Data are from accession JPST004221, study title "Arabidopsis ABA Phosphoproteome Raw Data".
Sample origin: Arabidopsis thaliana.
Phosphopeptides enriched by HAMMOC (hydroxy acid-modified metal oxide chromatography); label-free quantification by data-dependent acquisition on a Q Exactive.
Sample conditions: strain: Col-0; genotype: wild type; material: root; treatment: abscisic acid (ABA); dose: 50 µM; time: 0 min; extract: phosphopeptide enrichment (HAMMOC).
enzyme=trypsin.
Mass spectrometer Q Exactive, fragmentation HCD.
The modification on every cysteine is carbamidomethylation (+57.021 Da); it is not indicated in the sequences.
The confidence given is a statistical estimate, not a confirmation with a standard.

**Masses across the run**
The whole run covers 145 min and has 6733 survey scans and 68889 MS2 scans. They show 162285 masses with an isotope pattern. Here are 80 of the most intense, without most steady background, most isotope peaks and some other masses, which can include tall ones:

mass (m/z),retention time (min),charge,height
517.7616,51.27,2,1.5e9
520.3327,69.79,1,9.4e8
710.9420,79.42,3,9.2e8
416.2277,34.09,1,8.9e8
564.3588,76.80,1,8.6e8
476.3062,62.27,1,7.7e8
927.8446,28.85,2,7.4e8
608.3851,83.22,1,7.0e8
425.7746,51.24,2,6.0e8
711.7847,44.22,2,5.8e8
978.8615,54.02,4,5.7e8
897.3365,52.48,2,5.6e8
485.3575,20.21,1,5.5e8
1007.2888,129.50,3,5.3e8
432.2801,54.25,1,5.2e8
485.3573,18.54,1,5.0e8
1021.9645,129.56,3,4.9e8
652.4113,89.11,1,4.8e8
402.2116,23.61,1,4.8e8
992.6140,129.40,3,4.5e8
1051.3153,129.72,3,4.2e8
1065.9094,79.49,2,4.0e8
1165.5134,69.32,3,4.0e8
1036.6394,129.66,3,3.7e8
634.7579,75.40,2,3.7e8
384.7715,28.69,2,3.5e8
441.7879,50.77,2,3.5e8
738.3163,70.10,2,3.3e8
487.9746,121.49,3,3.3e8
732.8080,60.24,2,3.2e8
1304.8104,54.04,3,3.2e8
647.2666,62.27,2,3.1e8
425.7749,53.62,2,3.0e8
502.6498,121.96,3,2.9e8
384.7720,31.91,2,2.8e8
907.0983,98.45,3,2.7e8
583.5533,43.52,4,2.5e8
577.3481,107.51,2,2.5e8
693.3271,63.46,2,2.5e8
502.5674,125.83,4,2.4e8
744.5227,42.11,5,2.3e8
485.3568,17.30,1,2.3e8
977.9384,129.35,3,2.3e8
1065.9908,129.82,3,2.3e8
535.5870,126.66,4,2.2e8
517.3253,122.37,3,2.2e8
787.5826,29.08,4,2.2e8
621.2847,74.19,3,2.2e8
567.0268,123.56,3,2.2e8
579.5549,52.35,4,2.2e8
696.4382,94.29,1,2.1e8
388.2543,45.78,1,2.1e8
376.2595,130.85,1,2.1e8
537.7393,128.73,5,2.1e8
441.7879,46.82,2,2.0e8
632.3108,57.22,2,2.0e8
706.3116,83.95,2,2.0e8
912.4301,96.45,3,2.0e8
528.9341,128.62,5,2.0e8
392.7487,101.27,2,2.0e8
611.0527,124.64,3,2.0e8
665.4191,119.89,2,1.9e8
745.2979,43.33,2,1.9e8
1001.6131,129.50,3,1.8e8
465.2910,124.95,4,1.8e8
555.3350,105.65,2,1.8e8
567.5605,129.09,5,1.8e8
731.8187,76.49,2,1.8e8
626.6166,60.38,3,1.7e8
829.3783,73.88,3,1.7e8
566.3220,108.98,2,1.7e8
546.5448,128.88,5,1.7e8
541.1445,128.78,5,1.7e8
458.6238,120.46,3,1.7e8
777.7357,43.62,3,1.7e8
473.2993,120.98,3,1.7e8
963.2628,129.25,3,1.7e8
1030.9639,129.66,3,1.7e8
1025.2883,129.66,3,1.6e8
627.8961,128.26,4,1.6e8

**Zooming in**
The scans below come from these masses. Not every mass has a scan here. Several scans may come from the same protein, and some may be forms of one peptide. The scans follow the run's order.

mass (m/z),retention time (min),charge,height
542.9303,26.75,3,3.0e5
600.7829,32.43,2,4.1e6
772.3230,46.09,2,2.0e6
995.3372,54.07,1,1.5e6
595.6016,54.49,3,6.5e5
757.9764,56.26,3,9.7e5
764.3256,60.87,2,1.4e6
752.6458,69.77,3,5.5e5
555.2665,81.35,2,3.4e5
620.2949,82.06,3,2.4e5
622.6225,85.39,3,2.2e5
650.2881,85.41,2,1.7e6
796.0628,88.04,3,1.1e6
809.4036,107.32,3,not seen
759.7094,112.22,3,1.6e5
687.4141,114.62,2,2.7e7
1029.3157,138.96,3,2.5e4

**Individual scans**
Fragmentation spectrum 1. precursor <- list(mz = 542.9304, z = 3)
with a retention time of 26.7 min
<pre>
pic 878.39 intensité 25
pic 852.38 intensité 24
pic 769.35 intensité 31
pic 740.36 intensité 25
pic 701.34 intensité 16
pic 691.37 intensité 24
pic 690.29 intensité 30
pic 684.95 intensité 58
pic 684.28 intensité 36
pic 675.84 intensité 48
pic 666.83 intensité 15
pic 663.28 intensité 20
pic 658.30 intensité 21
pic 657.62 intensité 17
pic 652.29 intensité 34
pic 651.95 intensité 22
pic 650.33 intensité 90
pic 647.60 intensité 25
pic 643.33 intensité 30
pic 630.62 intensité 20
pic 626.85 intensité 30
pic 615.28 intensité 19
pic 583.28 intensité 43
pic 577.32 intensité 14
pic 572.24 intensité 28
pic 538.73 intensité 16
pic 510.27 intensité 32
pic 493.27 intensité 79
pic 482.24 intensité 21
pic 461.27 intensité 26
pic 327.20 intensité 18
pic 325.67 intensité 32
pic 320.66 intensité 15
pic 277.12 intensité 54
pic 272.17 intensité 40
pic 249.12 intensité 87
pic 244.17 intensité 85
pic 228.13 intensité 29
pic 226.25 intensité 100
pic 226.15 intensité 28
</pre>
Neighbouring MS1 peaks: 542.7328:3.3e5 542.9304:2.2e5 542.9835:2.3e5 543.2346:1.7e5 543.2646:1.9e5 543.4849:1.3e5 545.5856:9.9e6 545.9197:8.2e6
Interpreted peaks: y(2) +PK 244.17, y(5) +PKT(+79.97) 650.33, y(5) 2+ 325.67, y(11) 2+ 675.84, y(12) 2+ +E 740.36, b(2) +FE 277.12, b(7) 878.39, y(2)-H2O 226.15, y(3)-H3PO4 327.20, y(11)-H3PO4 2+ 626.85, y(11)-H2O 2+ 666.83, y(12)-H3PO4 2+ 691.37, b(11)-H3PO4 2+ 643.33, a(2) 249.12, parent-H3PO4 3+ 510.27, internal QV 228.13
Top candidate: FEETDKQVPKT(+79.97)PK (99%)

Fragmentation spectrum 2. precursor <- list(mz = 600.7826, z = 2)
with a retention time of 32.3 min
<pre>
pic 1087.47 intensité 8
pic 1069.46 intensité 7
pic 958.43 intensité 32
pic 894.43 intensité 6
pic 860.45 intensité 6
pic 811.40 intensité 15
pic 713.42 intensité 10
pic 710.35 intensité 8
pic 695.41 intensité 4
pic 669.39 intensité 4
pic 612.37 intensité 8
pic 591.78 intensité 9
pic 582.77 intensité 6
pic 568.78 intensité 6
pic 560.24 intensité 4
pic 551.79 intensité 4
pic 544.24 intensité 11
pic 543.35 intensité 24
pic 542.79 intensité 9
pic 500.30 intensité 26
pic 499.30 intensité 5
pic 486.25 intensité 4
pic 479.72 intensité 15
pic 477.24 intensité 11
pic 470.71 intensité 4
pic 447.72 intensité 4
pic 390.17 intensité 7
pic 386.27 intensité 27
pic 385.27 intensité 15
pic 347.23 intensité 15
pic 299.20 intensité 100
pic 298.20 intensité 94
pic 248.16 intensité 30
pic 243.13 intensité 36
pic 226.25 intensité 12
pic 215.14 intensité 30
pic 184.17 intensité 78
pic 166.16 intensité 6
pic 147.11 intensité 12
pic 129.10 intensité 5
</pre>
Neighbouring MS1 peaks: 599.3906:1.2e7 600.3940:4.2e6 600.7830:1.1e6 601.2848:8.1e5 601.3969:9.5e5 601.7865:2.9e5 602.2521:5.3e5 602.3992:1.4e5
Interpreted peaks: y(1) +K 147.11, y(2) +T 248.16, y(3) +V 347.23, y(5) +PV 543.35, y(6) +S(+79.97) 710.35, y(7) +T 811.40, y(8) +M(+15.99) 958.43, y(8) 2+ 479.72, y(9) +E 1087.47, y(9) 2+ 544.24, b(2) +IE 243.13, b(3) +M(+15.99) 390.17, y(1)-H2O 129.10, y(6)-H3PO4 612.37, y(7)-H3PO4 713.42, y(8)-H3PO4 860.45, y(8)-CH4SO 894.43, y(8)-CH4SO 2+ 447.72, y(8)-H2O 2+ 470.71, y(9)-H2O 1069.46, b(5)-H3PO4 560.24, a(2) 215.14, parent-H3PO4 2+ 551.79, parent-CH4SO 2+ 568.78, parent-H2O 2+ 591.78
Top candidate: IEM(+15.99)TS(+79.97)PVVTK (99%)

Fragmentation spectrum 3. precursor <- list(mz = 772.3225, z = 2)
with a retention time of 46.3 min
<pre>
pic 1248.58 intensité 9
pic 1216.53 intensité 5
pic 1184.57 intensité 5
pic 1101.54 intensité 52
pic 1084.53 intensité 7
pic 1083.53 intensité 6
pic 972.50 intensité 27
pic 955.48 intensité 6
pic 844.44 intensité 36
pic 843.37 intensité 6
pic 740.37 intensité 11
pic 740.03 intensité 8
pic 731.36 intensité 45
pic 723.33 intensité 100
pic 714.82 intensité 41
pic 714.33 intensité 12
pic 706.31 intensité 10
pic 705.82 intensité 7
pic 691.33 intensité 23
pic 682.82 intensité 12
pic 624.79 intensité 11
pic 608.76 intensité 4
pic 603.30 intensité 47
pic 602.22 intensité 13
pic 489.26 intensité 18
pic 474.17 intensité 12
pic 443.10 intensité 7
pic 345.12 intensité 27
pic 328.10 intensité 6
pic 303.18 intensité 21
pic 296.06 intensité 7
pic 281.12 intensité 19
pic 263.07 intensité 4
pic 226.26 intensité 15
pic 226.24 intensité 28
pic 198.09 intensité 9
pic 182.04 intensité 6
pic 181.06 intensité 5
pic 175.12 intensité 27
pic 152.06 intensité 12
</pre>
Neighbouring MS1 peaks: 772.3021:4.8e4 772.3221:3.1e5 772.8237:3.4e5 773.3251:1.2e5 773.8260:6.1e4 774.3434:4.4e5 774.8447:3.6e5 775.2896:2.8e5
Interpreted peaks: y(1) +R 175.12, y(2) +Q 303.18, y(3) +W 489.26, y(4) +N 603.30, y(5) +Q 731.36, y(6) +L 844.44, y(7) +Q 972.50, y(8) +E 1101.54, y(9) +M(+15.99) 1248.58, y(9) 2+ 624.79, b(2) +S(+79.97)Q 296.06, b(3) +M(+15.99) 443.10, y(5)-NH3 714.33, y(7)-NH3 955.48, y(8)-H2O 1083.53, y(8)-NH3 1084.53, y(9)-CH4SO 1184.57, b(2)-H3PO4 198.09, b(3)-H3PO4 345.12, b(4)-H3PO4 474.17, b(5)-H3PO4 602.22, b(7)-H3PO4 843.37, parent-H3PO4 2+ 723.33
Top candidate: S(+79.97)QM(+15.99)EQLQNWQR (99%)

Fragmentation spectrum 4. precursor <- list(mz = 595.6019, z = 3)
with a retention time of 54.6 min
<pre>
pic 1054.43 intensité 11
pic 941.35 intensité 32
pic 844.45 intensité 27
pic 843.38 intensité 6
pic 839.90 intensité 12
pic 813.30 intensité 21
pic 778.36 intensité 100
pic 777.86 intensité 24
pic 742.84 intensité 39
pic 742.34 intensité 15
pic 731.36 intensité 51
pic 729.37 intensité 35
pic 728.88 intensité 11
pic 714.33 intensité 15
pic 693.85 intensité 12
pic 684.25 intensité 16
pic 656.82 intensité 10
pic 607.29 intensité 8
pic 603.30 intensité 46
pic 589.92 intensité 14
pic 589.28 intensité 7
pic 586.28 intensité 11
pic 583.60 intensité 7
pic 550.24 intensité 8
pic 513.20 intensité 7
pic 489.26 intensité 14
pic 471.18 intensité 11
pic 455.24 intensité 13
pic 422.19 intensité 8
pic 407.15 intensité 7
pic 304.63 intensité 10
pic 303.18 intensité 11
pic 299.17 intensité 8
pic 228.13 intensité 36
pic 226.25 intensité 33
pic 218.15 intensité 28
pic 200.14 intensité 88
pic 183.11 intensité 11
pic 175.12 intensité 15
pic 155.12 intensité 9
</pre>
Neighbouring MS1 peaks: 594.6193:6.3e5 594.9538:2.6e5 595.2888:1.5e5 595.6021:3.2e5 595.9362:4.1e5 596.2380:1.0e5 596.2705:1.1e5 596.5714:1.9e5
Compared with scan 3, the neutral mass is about 241.15 Da heavier. Recurring here: that scan's y(1), y(2), y(3), y(4), y(5) and y(6). Shifted by that mass: that scan's b(3) to 684.25 (b(5) here).
Interpreted peaks: y(1) +R 175.12, y(2) +Q 303.18, y(3) +W 489.26, y(4) +N 603.30, y(5) +Q 731.36, y(6) +L 844.45, b(5) 684.25, b(6) +E 813.30, b(6) 2+ 407.15, b(7) +Q 941.35, b(7) 2+ 471.18, b(8) +L 1054.43, y(5)-NH3 714.33, b(4)-H3PO4 455.24, b(5)-H3PO4 586.28, b(7)-H3PO4 843.38, b(7)-H3PO4 2+ 422.19, parent-NH3 3+ 589.92
Top candidate: TRS(+79.97)QMEQLQNWQR (75%) / T(+79.97)RSQMEQLQNWQR (25%)
Too few site-determining ions to place the modification firmly.

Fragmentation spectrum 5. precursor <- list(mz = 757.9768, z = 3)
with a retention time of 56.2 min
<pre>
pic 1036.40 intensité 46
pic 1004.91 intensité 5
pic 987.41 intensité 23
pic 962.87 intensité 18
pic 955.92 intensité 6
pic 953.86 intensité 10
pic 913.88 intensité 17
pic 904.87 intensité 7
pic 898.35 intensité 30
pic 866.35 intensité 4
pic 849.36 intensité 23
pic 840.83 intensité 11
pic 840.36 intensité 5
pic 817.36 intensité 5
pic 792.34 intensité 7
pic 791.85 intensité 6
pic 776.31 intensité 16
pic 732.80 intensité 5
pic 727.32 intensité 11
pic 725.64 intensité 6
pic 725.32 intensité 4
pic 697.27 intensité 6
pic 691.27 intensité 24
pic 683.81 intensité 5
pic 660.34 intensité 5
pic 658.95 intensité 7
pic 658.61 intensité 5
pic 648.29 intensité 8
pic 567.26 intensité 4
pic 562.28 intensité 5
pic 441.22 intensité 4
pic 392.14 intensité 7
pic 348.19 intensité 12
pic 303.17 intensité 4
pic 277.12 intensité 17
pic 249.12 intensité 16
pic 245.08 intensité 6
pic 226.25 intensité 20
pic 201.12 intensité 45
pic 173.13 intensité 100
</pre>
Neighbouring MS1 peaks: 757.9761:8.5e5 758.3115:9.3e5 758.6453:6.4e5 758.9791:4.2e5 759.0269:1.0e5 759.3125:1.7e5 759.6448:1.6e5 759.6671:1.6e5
Interpreted peaks: y(3) +FM(+15.99)K 441.22, y(12) 2+ 697.27, y(13) 2+ +A 732.80, y(14) 2+ +S 776.31, y(15) 2+ +E 840.83, y(16) 2+ +D 898.35, y(17) 2+ +E 962.87, y(18) 2+ +F 1036.40, y(18) 3+ 691.27, b(2) +SL 201.12, b(3) +F 348.19, y(2)-NH3 277.12, y(5)-H3PO4 567.26, y(12)-H3PO4 2+ 648.29, y(13)-H3PO4 2+ 683.81, y(14)-H3PO4 2+ 727.32, y(15)-H3PO4 2+ 791.85, y(16)-H3PO4 2+ 849.36, y(16)-CH4SO 2+ 866.35, y(17)-H3PO4 2+ 913.88, y(17)-H2O 2+ 953.86, y(18)-H3PO4 2+ 987.41, a(2) 173.13, parent-H3PO4 3+ 725.32, internal ED 245.08, internal FED 392.14, y(15)-H3PO4 2+ isotope 792.34
Top candidate: SLFEDESASSTTSHQGS(+79.97)FM(+15.99)K (65%) / SLFEDESAS(+79.97)STTSHQGSFM(+15.99)K (10%) / SLFEDESASSTTS(+79.97)HQGSFM(+15.99)K (5%) / SLFEDESASS(+79.97)TTSHQGSFM(+15.99)K (5%) / none of these (15%)
Too few site-determining ions to place the modification firmly.

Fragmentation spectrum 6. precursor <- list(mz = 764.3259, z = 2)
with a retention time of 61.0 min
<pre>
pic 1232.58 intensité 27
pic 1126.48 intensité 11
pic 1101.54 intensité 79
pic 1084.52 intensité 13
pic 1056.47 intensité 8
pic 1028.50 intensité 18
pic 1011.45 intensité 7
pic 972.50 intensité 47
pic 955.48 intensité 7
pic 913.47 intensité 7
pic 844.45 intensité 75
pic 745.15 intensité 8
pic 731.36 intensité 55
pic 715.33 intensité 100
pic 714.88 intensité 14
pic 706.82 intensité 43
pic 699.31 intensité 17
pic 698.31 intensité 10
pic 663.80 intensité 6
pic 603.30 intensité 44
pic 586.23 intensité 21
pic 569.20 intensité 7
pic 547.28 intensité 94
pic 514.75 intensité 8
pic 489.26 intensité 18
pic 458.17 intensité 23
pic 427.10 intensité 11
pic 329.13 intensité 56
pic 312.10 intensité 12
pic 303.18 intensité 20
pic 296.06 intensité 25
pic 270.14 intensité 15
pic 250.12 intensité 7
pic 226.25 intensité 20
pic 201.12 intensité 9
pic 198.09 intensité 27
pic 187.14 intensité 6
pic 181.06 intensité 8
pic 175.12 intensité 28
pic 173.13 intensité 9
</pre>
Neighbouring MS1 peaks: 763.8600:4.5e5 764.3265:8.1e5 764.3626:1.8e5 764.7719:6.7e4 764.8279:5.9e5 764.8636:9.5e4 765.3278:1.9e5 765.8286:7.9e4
Against scan 3, the neutral mass is about 15.99 Da lighter. Shared peaks include that scan's y(1), y(2), y(3), y(4), y(5), y(6), y(7) and y(8). Moved by the same mass: that scan's b(3) to 427.10, y(9) to 1232.58.
Interpreted peaks: y(1) +R 175.12, y(2) +Q 303.18, y(3) +W 489.26, y(4) +N 603.30, y(5) +Q 731.36, y(6) +L 844.45, y(7) +Q 972.50, y(8) +E 1101.54, y(9) +M 1232.58, b(2) +S(+79.97)Q 296.06, b(3) +M 427.10, y(7)-NH3 955.48, y(8)-NH3 1084.52, b(2)-H3PO4 198.09, b(3)-H3PO4 329.13, b(4)-H3PO4 458.17, b(5)-H3PO4 586.23, b(6)-H3PO4 699.31, parent-H3PO4 2+ 715.33
Top candidate: S(+79.97)QMEQLQNWQR (99%)

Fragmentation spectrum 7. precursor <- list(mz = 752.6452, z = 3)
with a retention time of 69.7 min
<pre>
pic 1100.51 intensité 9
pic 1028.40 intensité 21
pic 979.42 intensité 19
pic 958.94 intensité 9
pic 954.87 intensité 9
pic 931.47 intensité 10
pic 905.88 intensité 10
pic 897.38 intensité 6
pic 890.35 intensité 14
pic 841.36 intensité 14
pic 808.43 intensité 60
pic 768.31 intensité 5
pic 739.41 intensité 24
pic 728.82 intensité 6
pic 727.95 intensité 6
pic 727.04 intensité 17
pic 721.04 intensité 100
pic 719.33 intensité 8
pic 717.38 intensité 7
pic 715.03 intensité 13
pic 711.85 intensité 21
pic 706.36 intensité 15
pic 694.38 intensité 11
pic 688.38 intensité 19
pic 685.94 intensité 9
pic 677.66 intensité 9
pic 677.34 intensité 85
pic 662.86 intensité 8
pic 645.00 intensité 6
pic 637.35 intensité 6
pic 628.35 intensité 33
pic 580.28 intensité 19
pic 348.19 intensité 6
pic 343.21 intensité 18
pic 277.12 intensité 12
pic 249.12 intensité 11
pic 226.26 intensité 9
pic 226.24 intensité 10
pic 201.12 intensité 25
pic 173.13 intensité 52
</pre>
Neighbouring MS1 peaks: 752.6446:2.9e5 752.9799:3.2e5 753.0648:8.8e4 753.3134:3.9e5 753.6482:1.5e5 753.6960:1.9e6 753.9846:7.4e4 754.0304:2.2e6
Interpreted peaks: y(14) 2+ 768.31, y(16) 2+ +DE 890.35, y(17) 2+ +E 954.87, y(18) 2+ +F 1028.40, y(18) 3+ 685.94, b(2) +SL 201.12, b(3) +F 348.19, y(14)-H3PO4 2+ 719.33, y(16)-H3PO4 2+ 841.36, y(17)-H3PO4 2+ 905.88, y(18)-H3PO4 2+ 979.42, a(2) 173.13
Top candidate: SLFEDESASSTTSHQGS(+79.97)FMK (25%) / SLFEDESASSTTS(+79.97)HQGSFMK (10%) / SLFEDESASS(+79.97)TTSHQGSFMK (5%) / SLFEDESAS(+79.97)STTSHQGSFMK (5%) / none of these (55%)
Too few site-determining ions to place the modification firmly.

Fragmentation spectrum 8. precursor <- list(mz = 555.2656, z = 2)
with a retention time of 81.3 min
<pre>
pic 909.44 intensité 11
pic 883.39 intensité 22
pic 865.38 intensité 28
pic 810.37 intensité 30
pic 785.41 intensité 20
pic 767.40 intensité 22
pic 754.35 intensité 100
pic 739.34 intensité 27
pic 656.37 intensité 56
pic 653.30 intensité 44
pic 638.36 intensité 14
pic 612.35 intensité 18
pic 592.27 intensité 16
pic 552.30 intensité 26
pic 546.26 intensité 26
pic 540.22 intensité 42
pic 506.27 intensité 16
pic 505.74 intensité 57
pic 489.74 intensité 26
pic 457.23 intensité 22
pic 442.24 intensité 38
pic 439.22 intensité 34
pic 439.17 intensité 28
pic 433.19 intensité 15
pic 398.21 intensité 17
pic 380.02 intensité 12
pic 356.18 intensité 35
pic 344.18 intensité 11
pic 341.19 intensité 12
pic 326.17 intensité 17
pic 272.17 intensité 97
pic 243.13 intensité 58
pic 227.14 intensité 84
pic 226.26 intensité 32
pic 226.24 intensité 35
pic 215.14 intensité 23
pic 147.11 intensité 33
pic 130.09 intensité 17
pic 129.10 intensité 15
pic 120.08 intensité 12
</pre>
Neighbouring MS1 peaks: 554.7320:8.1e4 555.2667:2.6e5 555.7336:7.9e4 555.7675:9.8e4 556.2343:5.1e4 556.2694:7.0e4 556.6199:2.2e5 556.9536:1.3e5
Interpreted peaks: y(2) +PR 272.17, y(3) +S(+79.97) 439.17, y(4) +T 540.22, y(5) +L 653.30, y(6) +T 754.35, y(7) +E 883.39, b(2) +(+42.01)-AL 227.14, b(3) +E 356.18, b(4) +T 457.23, y(3)-H3PO4 341.19, y(4)-H3PO4 442.24, y(6)-H3PO4 656.37, y(7)-H3PO4 785.41, y(7)-H2O 865.38, y(7)-H2O 2+ 433.19, y(8)-H2O 2+ 489.74, b(4)-H2O 439.22, b(5)-H2O 552.30, parent-H3PO4 2+ 506.27, parent-H2O 2+ 546.26, internal TL 215.14, internal LE 243.13, internal LET-H2O 326.17, internal LET 344.18
Top candidate: (+42.01)-ALETLTS(+79.97)PR (99%)

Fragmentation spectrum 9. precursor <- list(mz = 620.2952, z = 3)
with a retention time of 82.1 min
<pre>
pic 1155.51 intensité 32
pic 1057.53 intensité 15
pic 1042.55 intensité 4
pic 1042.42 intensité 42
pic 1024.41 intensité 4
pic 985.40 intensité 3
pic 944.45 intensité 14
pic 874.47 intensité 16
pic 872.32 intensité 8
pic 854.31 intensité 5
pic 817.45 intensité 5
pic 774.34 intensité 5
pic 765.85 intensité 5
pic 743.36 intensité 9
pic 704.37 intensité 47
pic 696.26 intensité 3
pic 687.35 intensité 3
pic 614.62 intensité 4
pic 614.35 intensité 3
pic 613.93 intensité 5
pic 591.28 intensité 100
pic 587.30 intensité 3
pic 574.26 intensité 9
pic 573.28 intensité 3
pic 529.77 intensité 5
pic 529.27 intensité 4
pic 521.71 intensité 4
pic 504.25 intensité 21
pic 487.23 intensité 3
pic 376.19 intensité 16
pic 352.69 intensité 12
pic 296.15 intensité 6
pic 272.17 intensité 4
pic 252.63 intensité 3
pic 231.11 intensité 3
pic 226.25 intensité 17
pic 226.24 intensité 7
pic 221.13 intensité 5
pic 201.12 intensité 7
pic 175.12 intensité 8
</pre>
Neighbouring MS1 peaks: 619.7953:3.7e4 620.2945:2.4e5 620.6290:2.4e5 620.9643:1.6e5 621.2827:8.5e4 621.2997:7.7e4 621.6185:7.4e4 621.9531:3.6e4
Interpreted peaks: y(1) +R 175.12, y(3) +SN 376.19, y(4) +Q 504.25, y(4) 2+ 252.63, y(5) +S 591.28, y(5) 2+ 296.15, y(6) +L 704.37, y(6) 2+ 352.69, y(7) +L 817.45, y(8) +G 874.47, b(7) 872.32, b(8) +L 985.40, b(9) +G 1042.42, b(9) 2+ 521.71, b(10) +L 1155.51, y(4)-NH3 487.23, y(5)-H2O 573.28, y(5)-NH3 574.26, y(6)-NH3 687.35, b(7)-H3PO4 774.34, b(7)-H2O 854.31, b(9)-H3PO4 944.45, b(9)-H2O 1024.41, b(10)-H3PO4 1057.53, b(10)-H3PO4 2+ 529.27, parent-NH3 3+ 614.62, internal SL 201.12, b(10)-H3PO4 2+ isotope 529.77
Top candidate: KSWS(+79.97)TDSLGLLSQSNR (40%) / KS(+79.97)WSTDSLGLLSQSNR (35%) / KSWST(+79.97)DSLGLLSQSNR (20%) / KSWSTDS(+79.97)LGLLSQSNR (5%)
Too few site-determining ions to place the modification firmly.

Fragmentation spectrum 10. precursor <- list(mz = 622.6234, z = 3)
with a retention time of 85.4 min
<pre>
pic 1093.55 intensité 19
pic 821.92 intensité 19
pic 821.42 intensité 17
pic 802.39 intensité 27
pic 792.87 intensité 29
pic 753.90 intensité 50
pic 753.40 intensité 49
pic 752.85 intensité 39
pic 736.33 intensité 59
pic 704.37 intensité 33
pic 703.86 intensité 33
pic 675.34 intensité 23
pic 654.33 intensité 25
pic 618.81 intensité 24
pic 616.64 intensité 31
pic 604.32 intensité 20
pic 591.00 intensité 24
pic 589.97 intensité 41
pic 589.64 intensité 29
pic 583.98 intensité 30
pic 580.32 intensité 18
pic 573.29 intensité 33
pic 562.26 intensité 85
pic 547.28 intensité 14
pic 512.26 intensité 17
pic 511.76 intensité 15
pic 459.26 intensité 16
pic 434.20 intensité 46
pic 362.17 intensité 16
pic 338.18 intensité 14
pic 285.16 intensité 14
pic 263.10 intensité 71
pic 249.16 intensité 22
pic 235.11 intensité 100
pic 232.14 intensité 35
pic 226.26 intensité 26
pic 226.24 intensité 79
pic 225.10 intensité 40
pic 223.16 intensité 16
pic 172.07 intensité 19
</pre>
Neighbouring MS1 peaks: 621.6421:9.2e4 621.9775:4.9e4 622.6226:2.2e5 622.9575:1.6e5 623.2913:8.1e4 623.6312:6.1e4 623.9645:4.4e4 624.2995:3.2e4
Interpreted peaks: y(2) +GR 232.14, y(4) +SD 434.20, y(5) +Q 562.26, y(6) +L 675.34, y(6) 2+ 338.18, y(14) 2+ 752.85, y(15) 2+ +V 802.39, b(2) +DF 263.10, b(3) +V 362.17, y(12)-H3PO4 2+ 618.81, y(13)-H3PO4 2+ 654.33, y(14)-H3PO4 2+ 703.86, y(15)-H3PO4 2+ 753.40, b(10)-H3PO4 2+ 511.76, b(11)-H3PO4 1093.55, b(11)-H3PO4 2+ 547.28, a(2) 235.11, parent-H3PO4 3+ 589.97, b(10)-H3PO4 2+ isotope 512.26, y(14)-H3PO4 2+ isotope 704.37, y(15)-H3PO4 2+ isotope 753.90
Top candidate: DFVVAHNLS(+79.97)GALQSDGR (99%)

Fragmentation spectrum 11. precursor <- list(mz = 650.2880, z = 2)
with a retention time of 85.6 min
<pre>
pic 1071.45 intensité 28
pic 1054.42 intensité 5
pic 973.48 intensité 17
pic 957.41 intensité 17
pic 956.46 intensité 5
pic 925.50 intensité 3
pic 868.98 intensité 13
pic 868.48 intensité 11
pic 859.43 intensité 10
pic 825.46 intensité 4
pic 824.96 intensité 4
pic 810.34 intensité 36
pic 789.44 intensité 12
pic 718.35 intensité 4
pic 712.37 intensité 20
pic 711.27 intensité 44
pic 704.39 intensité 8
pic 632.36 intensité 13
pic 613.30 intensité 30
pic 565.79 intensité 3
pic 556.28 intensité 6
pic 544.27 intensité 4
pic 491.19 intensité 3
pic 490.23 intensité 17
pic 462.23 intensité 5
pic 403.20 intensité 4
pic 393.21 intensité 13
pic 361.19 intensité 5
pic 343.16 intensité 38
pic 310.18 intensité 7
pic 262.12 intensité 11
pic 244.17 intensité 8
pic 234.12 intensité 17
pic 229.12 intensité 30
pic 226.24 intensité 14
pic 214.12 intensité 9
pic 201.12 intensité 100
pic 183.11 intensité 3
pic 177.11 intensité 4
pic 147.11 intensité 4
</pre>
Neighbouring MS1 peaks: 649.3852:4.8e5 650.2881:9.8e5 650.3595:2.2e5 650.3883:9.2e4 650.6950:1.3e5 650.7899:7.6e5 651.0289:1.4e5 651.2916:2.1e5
Interpreted peaks: y(1) +K 147.11, y(2) +Y 310.18, y(3) +T(+79.97) 491.19, y(5) +GY 711.27, y(6) +V 810.34, y(7) +F 957.41, y(8) +N 1071.45, b(2) +DI 229.12, b(3) +N 343.16, b(4) +F 490.23, y(3)-H3PO4 393.21, y(4)-H3PO4 556.28, y(5)-H3PO4 613.30, y(6)-H3PO4 712.37, y(7)-H3PO4 859.43, y(8)-H3PO4 973.48, y(8)-NH3 1054.42, a(2) 201.12, a(4) 462.23, internal NF-CO 234.12, internal NF 262.12, internal NFV 361.19
Top candidate: DINFVGYT(+79.97)YK (99%)

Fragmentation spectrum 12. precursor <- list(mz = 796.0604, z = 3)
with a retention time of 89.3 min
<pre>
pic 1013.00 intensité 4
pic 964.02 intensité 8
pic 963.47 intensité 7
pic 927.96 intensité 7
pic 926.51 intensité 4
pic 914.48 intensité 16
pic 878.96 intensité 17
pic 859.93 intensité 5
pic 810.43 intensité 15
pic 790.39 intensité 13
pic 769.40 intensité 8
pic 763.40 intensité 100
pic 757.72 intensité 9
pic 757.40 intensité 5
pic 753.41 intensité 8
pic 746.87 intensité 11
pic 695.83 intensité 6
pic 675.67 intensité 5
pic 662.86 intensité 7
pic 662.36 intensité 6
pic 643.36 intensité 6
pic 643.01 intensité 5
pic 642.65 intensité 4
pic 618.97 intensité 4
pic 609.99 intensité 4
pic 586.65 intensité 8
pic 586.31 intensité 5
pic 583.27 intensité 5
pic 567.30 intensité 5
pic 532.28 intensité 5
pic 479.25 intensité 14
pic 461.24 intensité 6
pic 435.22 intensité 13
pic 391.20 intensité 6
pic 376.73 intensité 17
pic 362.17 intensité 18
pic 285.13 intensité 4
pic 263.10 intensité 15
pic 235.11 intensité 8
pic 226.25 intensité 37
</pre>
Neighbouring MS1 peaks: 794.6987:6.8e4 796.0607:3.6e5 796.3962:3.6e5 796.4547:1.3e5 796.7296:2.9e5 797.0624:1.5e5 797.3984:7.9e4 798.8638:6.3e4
Compared with scan 10, the neutral mass is about 520.31 Da heavier. Recurring here: scan 10's b(2) and b(3). Moved by the same mass, divided by the ion's charge: that scan's y(14) 2+ to 1013.00 (y(19) 2+ here).
Interpreted peaks: y(7) 2+ 376.73, y(13) 2+ 662.36, y(17) 2+ 927.96, y(18) 2+ +A 963.47, y(19) 2+ +V 1013.00, y(19) 3+ 675.67, b(2) +DF 263.10, b(3) +V 362.17, b(4) +V 461.24, b(5) +A 532.28, y(15)-H3PO4 2+ 753.41, y(16)-H3PO4 2+ 810.43, y(17)-H3PO4 2+ 878.96, y(18)-H3PO4 2+ 914.48, y(19)-H3PO4 2+ 964.02, a(2) 235.11, parent-H3PO4 3+ 763.40, parent-NH3 3+ 790.39, y(13) 2+ isotope 662.86
Top candidate: DFVVAHNLS(+79.97)GALQSDGRPVAPR (80%) / DFVVAHNLSGALQS(+79.97)DGRPVAPR (5%)
Too few site-determining ions to place the modification firmly.

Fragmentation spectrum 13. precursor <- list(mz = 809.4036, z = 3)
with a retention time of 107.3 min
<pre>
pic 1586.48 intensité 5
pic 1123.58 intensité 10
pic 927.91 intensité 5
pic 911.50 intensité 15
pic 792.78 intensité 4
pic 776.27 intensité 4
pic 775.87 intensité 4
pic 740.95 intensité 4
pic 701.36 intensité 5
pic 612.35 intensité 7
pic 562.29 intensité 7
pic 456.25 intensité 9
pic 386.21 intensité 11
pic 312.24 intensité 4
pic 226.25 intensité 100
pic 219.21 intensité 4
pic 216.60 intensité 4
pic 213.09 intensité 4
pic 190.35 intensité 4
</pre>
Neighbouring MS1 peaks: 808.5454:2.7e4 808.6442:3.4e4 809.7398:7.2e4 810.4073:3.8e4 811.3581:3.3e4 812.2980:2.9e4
Interpreted peaks: y(3) +PNR 386.21, y(6) +SLD 701.36, y(8) +PL 911.50, y(8) 2+ 456.25, y(10) +PD 1123.58, y(10) 2+ 562.29, y(14) 2+ 775.87, b(6) 612.35
Top candidate: VGGLWVYTPNSEPDPLSLDPNR (90%)

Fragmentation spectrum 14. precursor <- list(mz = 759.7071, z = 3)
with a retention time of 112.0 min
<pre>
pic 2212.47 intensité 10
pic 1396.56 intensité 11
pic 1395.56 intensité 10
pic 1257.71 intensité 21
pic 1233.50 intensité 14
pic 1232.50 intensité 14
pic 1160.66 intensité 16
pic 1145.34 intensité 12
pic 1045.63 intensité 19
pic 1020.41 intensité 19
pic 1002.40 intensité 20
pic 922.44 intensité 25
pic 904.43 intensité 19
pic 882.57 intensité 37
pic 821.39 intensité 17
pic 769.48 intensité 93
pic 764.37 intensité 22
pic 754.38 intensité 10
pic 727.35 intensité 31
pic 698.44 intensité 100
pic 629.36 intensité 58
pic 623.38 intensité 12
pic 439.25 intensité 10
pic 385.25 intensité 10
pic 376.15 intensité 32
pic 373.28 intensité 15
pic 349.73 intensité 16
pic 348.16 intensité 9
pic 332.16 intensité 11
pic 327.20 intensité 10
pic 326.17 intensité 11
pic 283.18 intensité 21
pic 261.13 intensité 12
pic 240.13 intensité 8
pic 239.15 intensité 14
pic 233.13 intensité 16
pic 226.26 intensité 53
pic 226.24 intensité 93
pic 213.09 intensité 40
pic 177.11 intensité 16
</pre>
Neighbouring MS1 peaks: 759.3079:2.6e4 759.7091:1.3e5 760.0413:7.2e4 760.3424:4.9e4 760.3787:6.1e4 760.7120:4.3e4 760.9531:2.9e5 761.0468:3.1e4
Interpreted peaks: y(3) +LLK 373.28, y(6) +PEV 698.44, y(6) 2+ 349.73, y(7) +A 769.48, y(7) 2+ 385.25, y(8) +I 882.57, y(9) +Y 1045.63, y(10) +D 1160.66, y(11) +P 1257.71, y(11) 2+ 629.36, b(2) +M(+15.99)L 261.13, b(3) +A 332.16, b(9) 1020.41, b(11) +PD 1232.50, b(12) +Y 1395.56, b(7)-H3PO4 764.37, b(8)-H3PO4 821.39, b(9)-H3PO4 922.44, b(9)-H2O 1002.40, a(2) 233.13, internal PD 213.09, internal PEV 326.17, internal PDY 376.15, internal PEVL 439.25, b(11) isotope 1233.50, b(12) isotope 1396.56
Top candidate: M(+15.99)LAYS(+79.97)TVGTPDYIAPEVLLK (70%) / M(+15.99)LAYST(+79.97)VGTPDYIAPEVLLK (30%)
Too few site-determining ions to place the modification firmly.

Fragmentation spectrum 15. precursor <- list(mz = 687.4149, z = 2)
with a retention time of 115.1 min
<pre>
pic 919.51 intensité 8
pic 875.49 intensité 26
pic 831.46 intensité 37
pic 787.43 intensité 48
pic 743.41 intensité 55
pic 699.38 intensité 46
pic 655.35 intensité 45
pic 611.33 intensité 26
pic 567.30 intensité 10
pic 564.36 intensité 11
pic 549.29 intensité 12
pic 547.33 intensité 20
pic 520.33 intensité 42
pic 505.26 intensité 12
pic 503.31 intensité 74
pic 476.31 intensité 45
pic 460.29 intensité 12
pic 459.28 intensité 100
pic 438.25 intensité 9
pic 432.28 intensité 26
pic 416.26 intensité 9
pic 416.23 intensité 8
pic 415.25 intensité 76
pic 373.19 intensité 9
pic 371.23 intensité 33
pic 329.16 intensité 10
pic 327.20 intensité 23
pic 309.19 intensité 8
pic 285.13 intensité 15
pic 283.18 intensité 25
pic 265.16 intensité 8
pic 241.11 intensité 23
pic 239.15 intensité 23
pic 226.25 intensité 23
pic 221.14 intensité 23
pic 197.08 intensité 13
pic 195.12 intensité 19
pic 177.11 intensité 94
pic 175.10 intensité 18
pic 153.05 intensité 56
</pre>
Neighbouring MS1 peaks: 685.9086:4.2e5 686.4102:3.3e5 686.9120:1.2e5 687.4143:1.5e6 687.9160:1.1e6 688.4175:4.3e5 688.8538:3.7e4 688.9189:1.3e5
Interpreted peaks: -
Top candidate: no reliable match

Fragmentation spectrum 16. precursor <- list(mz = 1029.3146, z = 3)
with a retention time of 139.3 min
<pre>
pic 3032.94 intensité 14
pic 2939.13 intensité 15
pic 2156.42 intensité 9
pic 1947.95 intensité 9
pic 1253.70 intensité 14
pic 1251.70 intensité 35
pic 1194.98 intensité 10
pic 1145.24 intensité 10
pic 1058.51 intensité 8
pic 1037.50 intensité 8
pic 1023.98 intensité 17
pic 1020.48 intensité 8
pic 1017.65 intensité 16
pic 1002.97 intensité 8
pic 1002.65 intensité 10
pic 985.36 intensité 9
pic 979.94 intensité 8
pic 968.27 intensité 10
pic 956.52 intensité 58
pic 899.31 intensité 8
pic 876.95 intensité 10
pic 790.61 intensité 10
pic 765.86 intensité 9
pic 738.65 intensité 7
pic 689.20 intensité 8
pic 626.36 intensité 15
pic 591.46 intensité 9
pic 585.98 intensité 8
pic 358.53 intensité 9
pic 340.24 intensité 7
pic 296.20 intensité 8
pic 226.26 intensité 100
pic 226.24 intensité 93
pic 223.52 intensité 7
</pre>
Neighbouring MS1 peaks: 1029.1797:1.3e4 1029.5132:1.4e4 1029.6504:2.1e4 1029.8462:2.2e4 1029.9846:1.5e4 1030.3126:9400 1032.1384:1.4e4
Interpreted peaks: -
Top candidate: not identified

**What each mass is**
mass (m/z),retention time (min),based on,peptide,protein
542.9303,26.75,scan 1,FEETDKQVPKT(+79.97)PK,non-specific serine/threonine protein kinase (Q9LW66)
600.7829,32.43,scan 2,IEM(+15.99)TS(+79.97)PVVTK,SOUL-1
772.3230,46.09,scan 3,S(+79.97)QM(+15.99)EQLQNWQR,non-specific serine/threonine protein kinase (Q9LW66)
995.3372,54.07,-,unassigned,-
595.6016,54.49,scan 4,TRS(+79.97)QMEQLQNWQR (site uncertain),non-specific serine/threonine protein kinase (Q9LW66)
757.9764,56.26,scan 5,SLFEDESASSTTSHQGS(+79.97)FM(+15.99)K (site uncertain),non-specific serine/threonine protein kinase (Q9LW66)
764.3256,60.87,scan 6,S(+79.97)QMEQLQNWQR,non-specific serine/threonine protein kinase (Q9LW66)
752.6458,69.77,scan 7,SLFEDESASSTTSHQGS(+79.97)FMK (only a guess),"non-specific serine/threonine protein kinase (Q9LW66), if the peptide is right"
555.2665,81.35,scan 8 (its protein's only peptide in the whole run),(+42.01)-ALETLTS(+79.97)PR,ZAT6 (rests on one peptide)
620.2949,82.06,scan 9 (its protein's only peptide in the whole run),KSWS(+79.97)TDSLGLLSQSNR (site uncertain),Serine-rich protein-like protein (Q9LXZ0) (rests on one peptide)
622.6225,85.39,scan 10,DFVVAHNLS(+79.97)GALQSDGR,non-specific serine/threonine protein kinase (Q9LW66)
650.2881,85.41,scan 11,DINFVGYT(+79.97)YK,non-specific serine/threonine protein kinase (Q9LW66)
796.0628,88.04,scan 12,DFVVAHNLS(+79.97)GALQSDGRPVAPR (site uncertain),non-specific serine/threonine protein kinase (Q9LW66)
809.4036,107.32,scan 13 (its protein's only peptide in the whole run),VGGLWVYTPNSEPDPLSLDPNR,FMOGS-OX5 (rests on one peptide)
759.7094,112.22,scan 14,M(+15.99)LAYS(+79.97)TVGTPDYIAPEVLLK (site uncertain),non-specific serine/threonine protein kinase (Q9LW66)
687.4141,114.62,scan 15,"likely an ethoxylated polymer, in a series 44.026 Da apart in neutral mass",-
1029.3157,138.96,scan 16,unassigned,-

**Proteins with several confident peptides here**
- Scans 1, 3, 4, 5, 6, 10, 11, 12 and 14: 8 peptides of non-specific serine/threonine protein kinase (At3g23310, Q9LW66). These scans cover residues 277-298, 300-312, 316-335, 452-464, 476-485 and 515-534 of its 568 residues. Scan 7 may belong here too.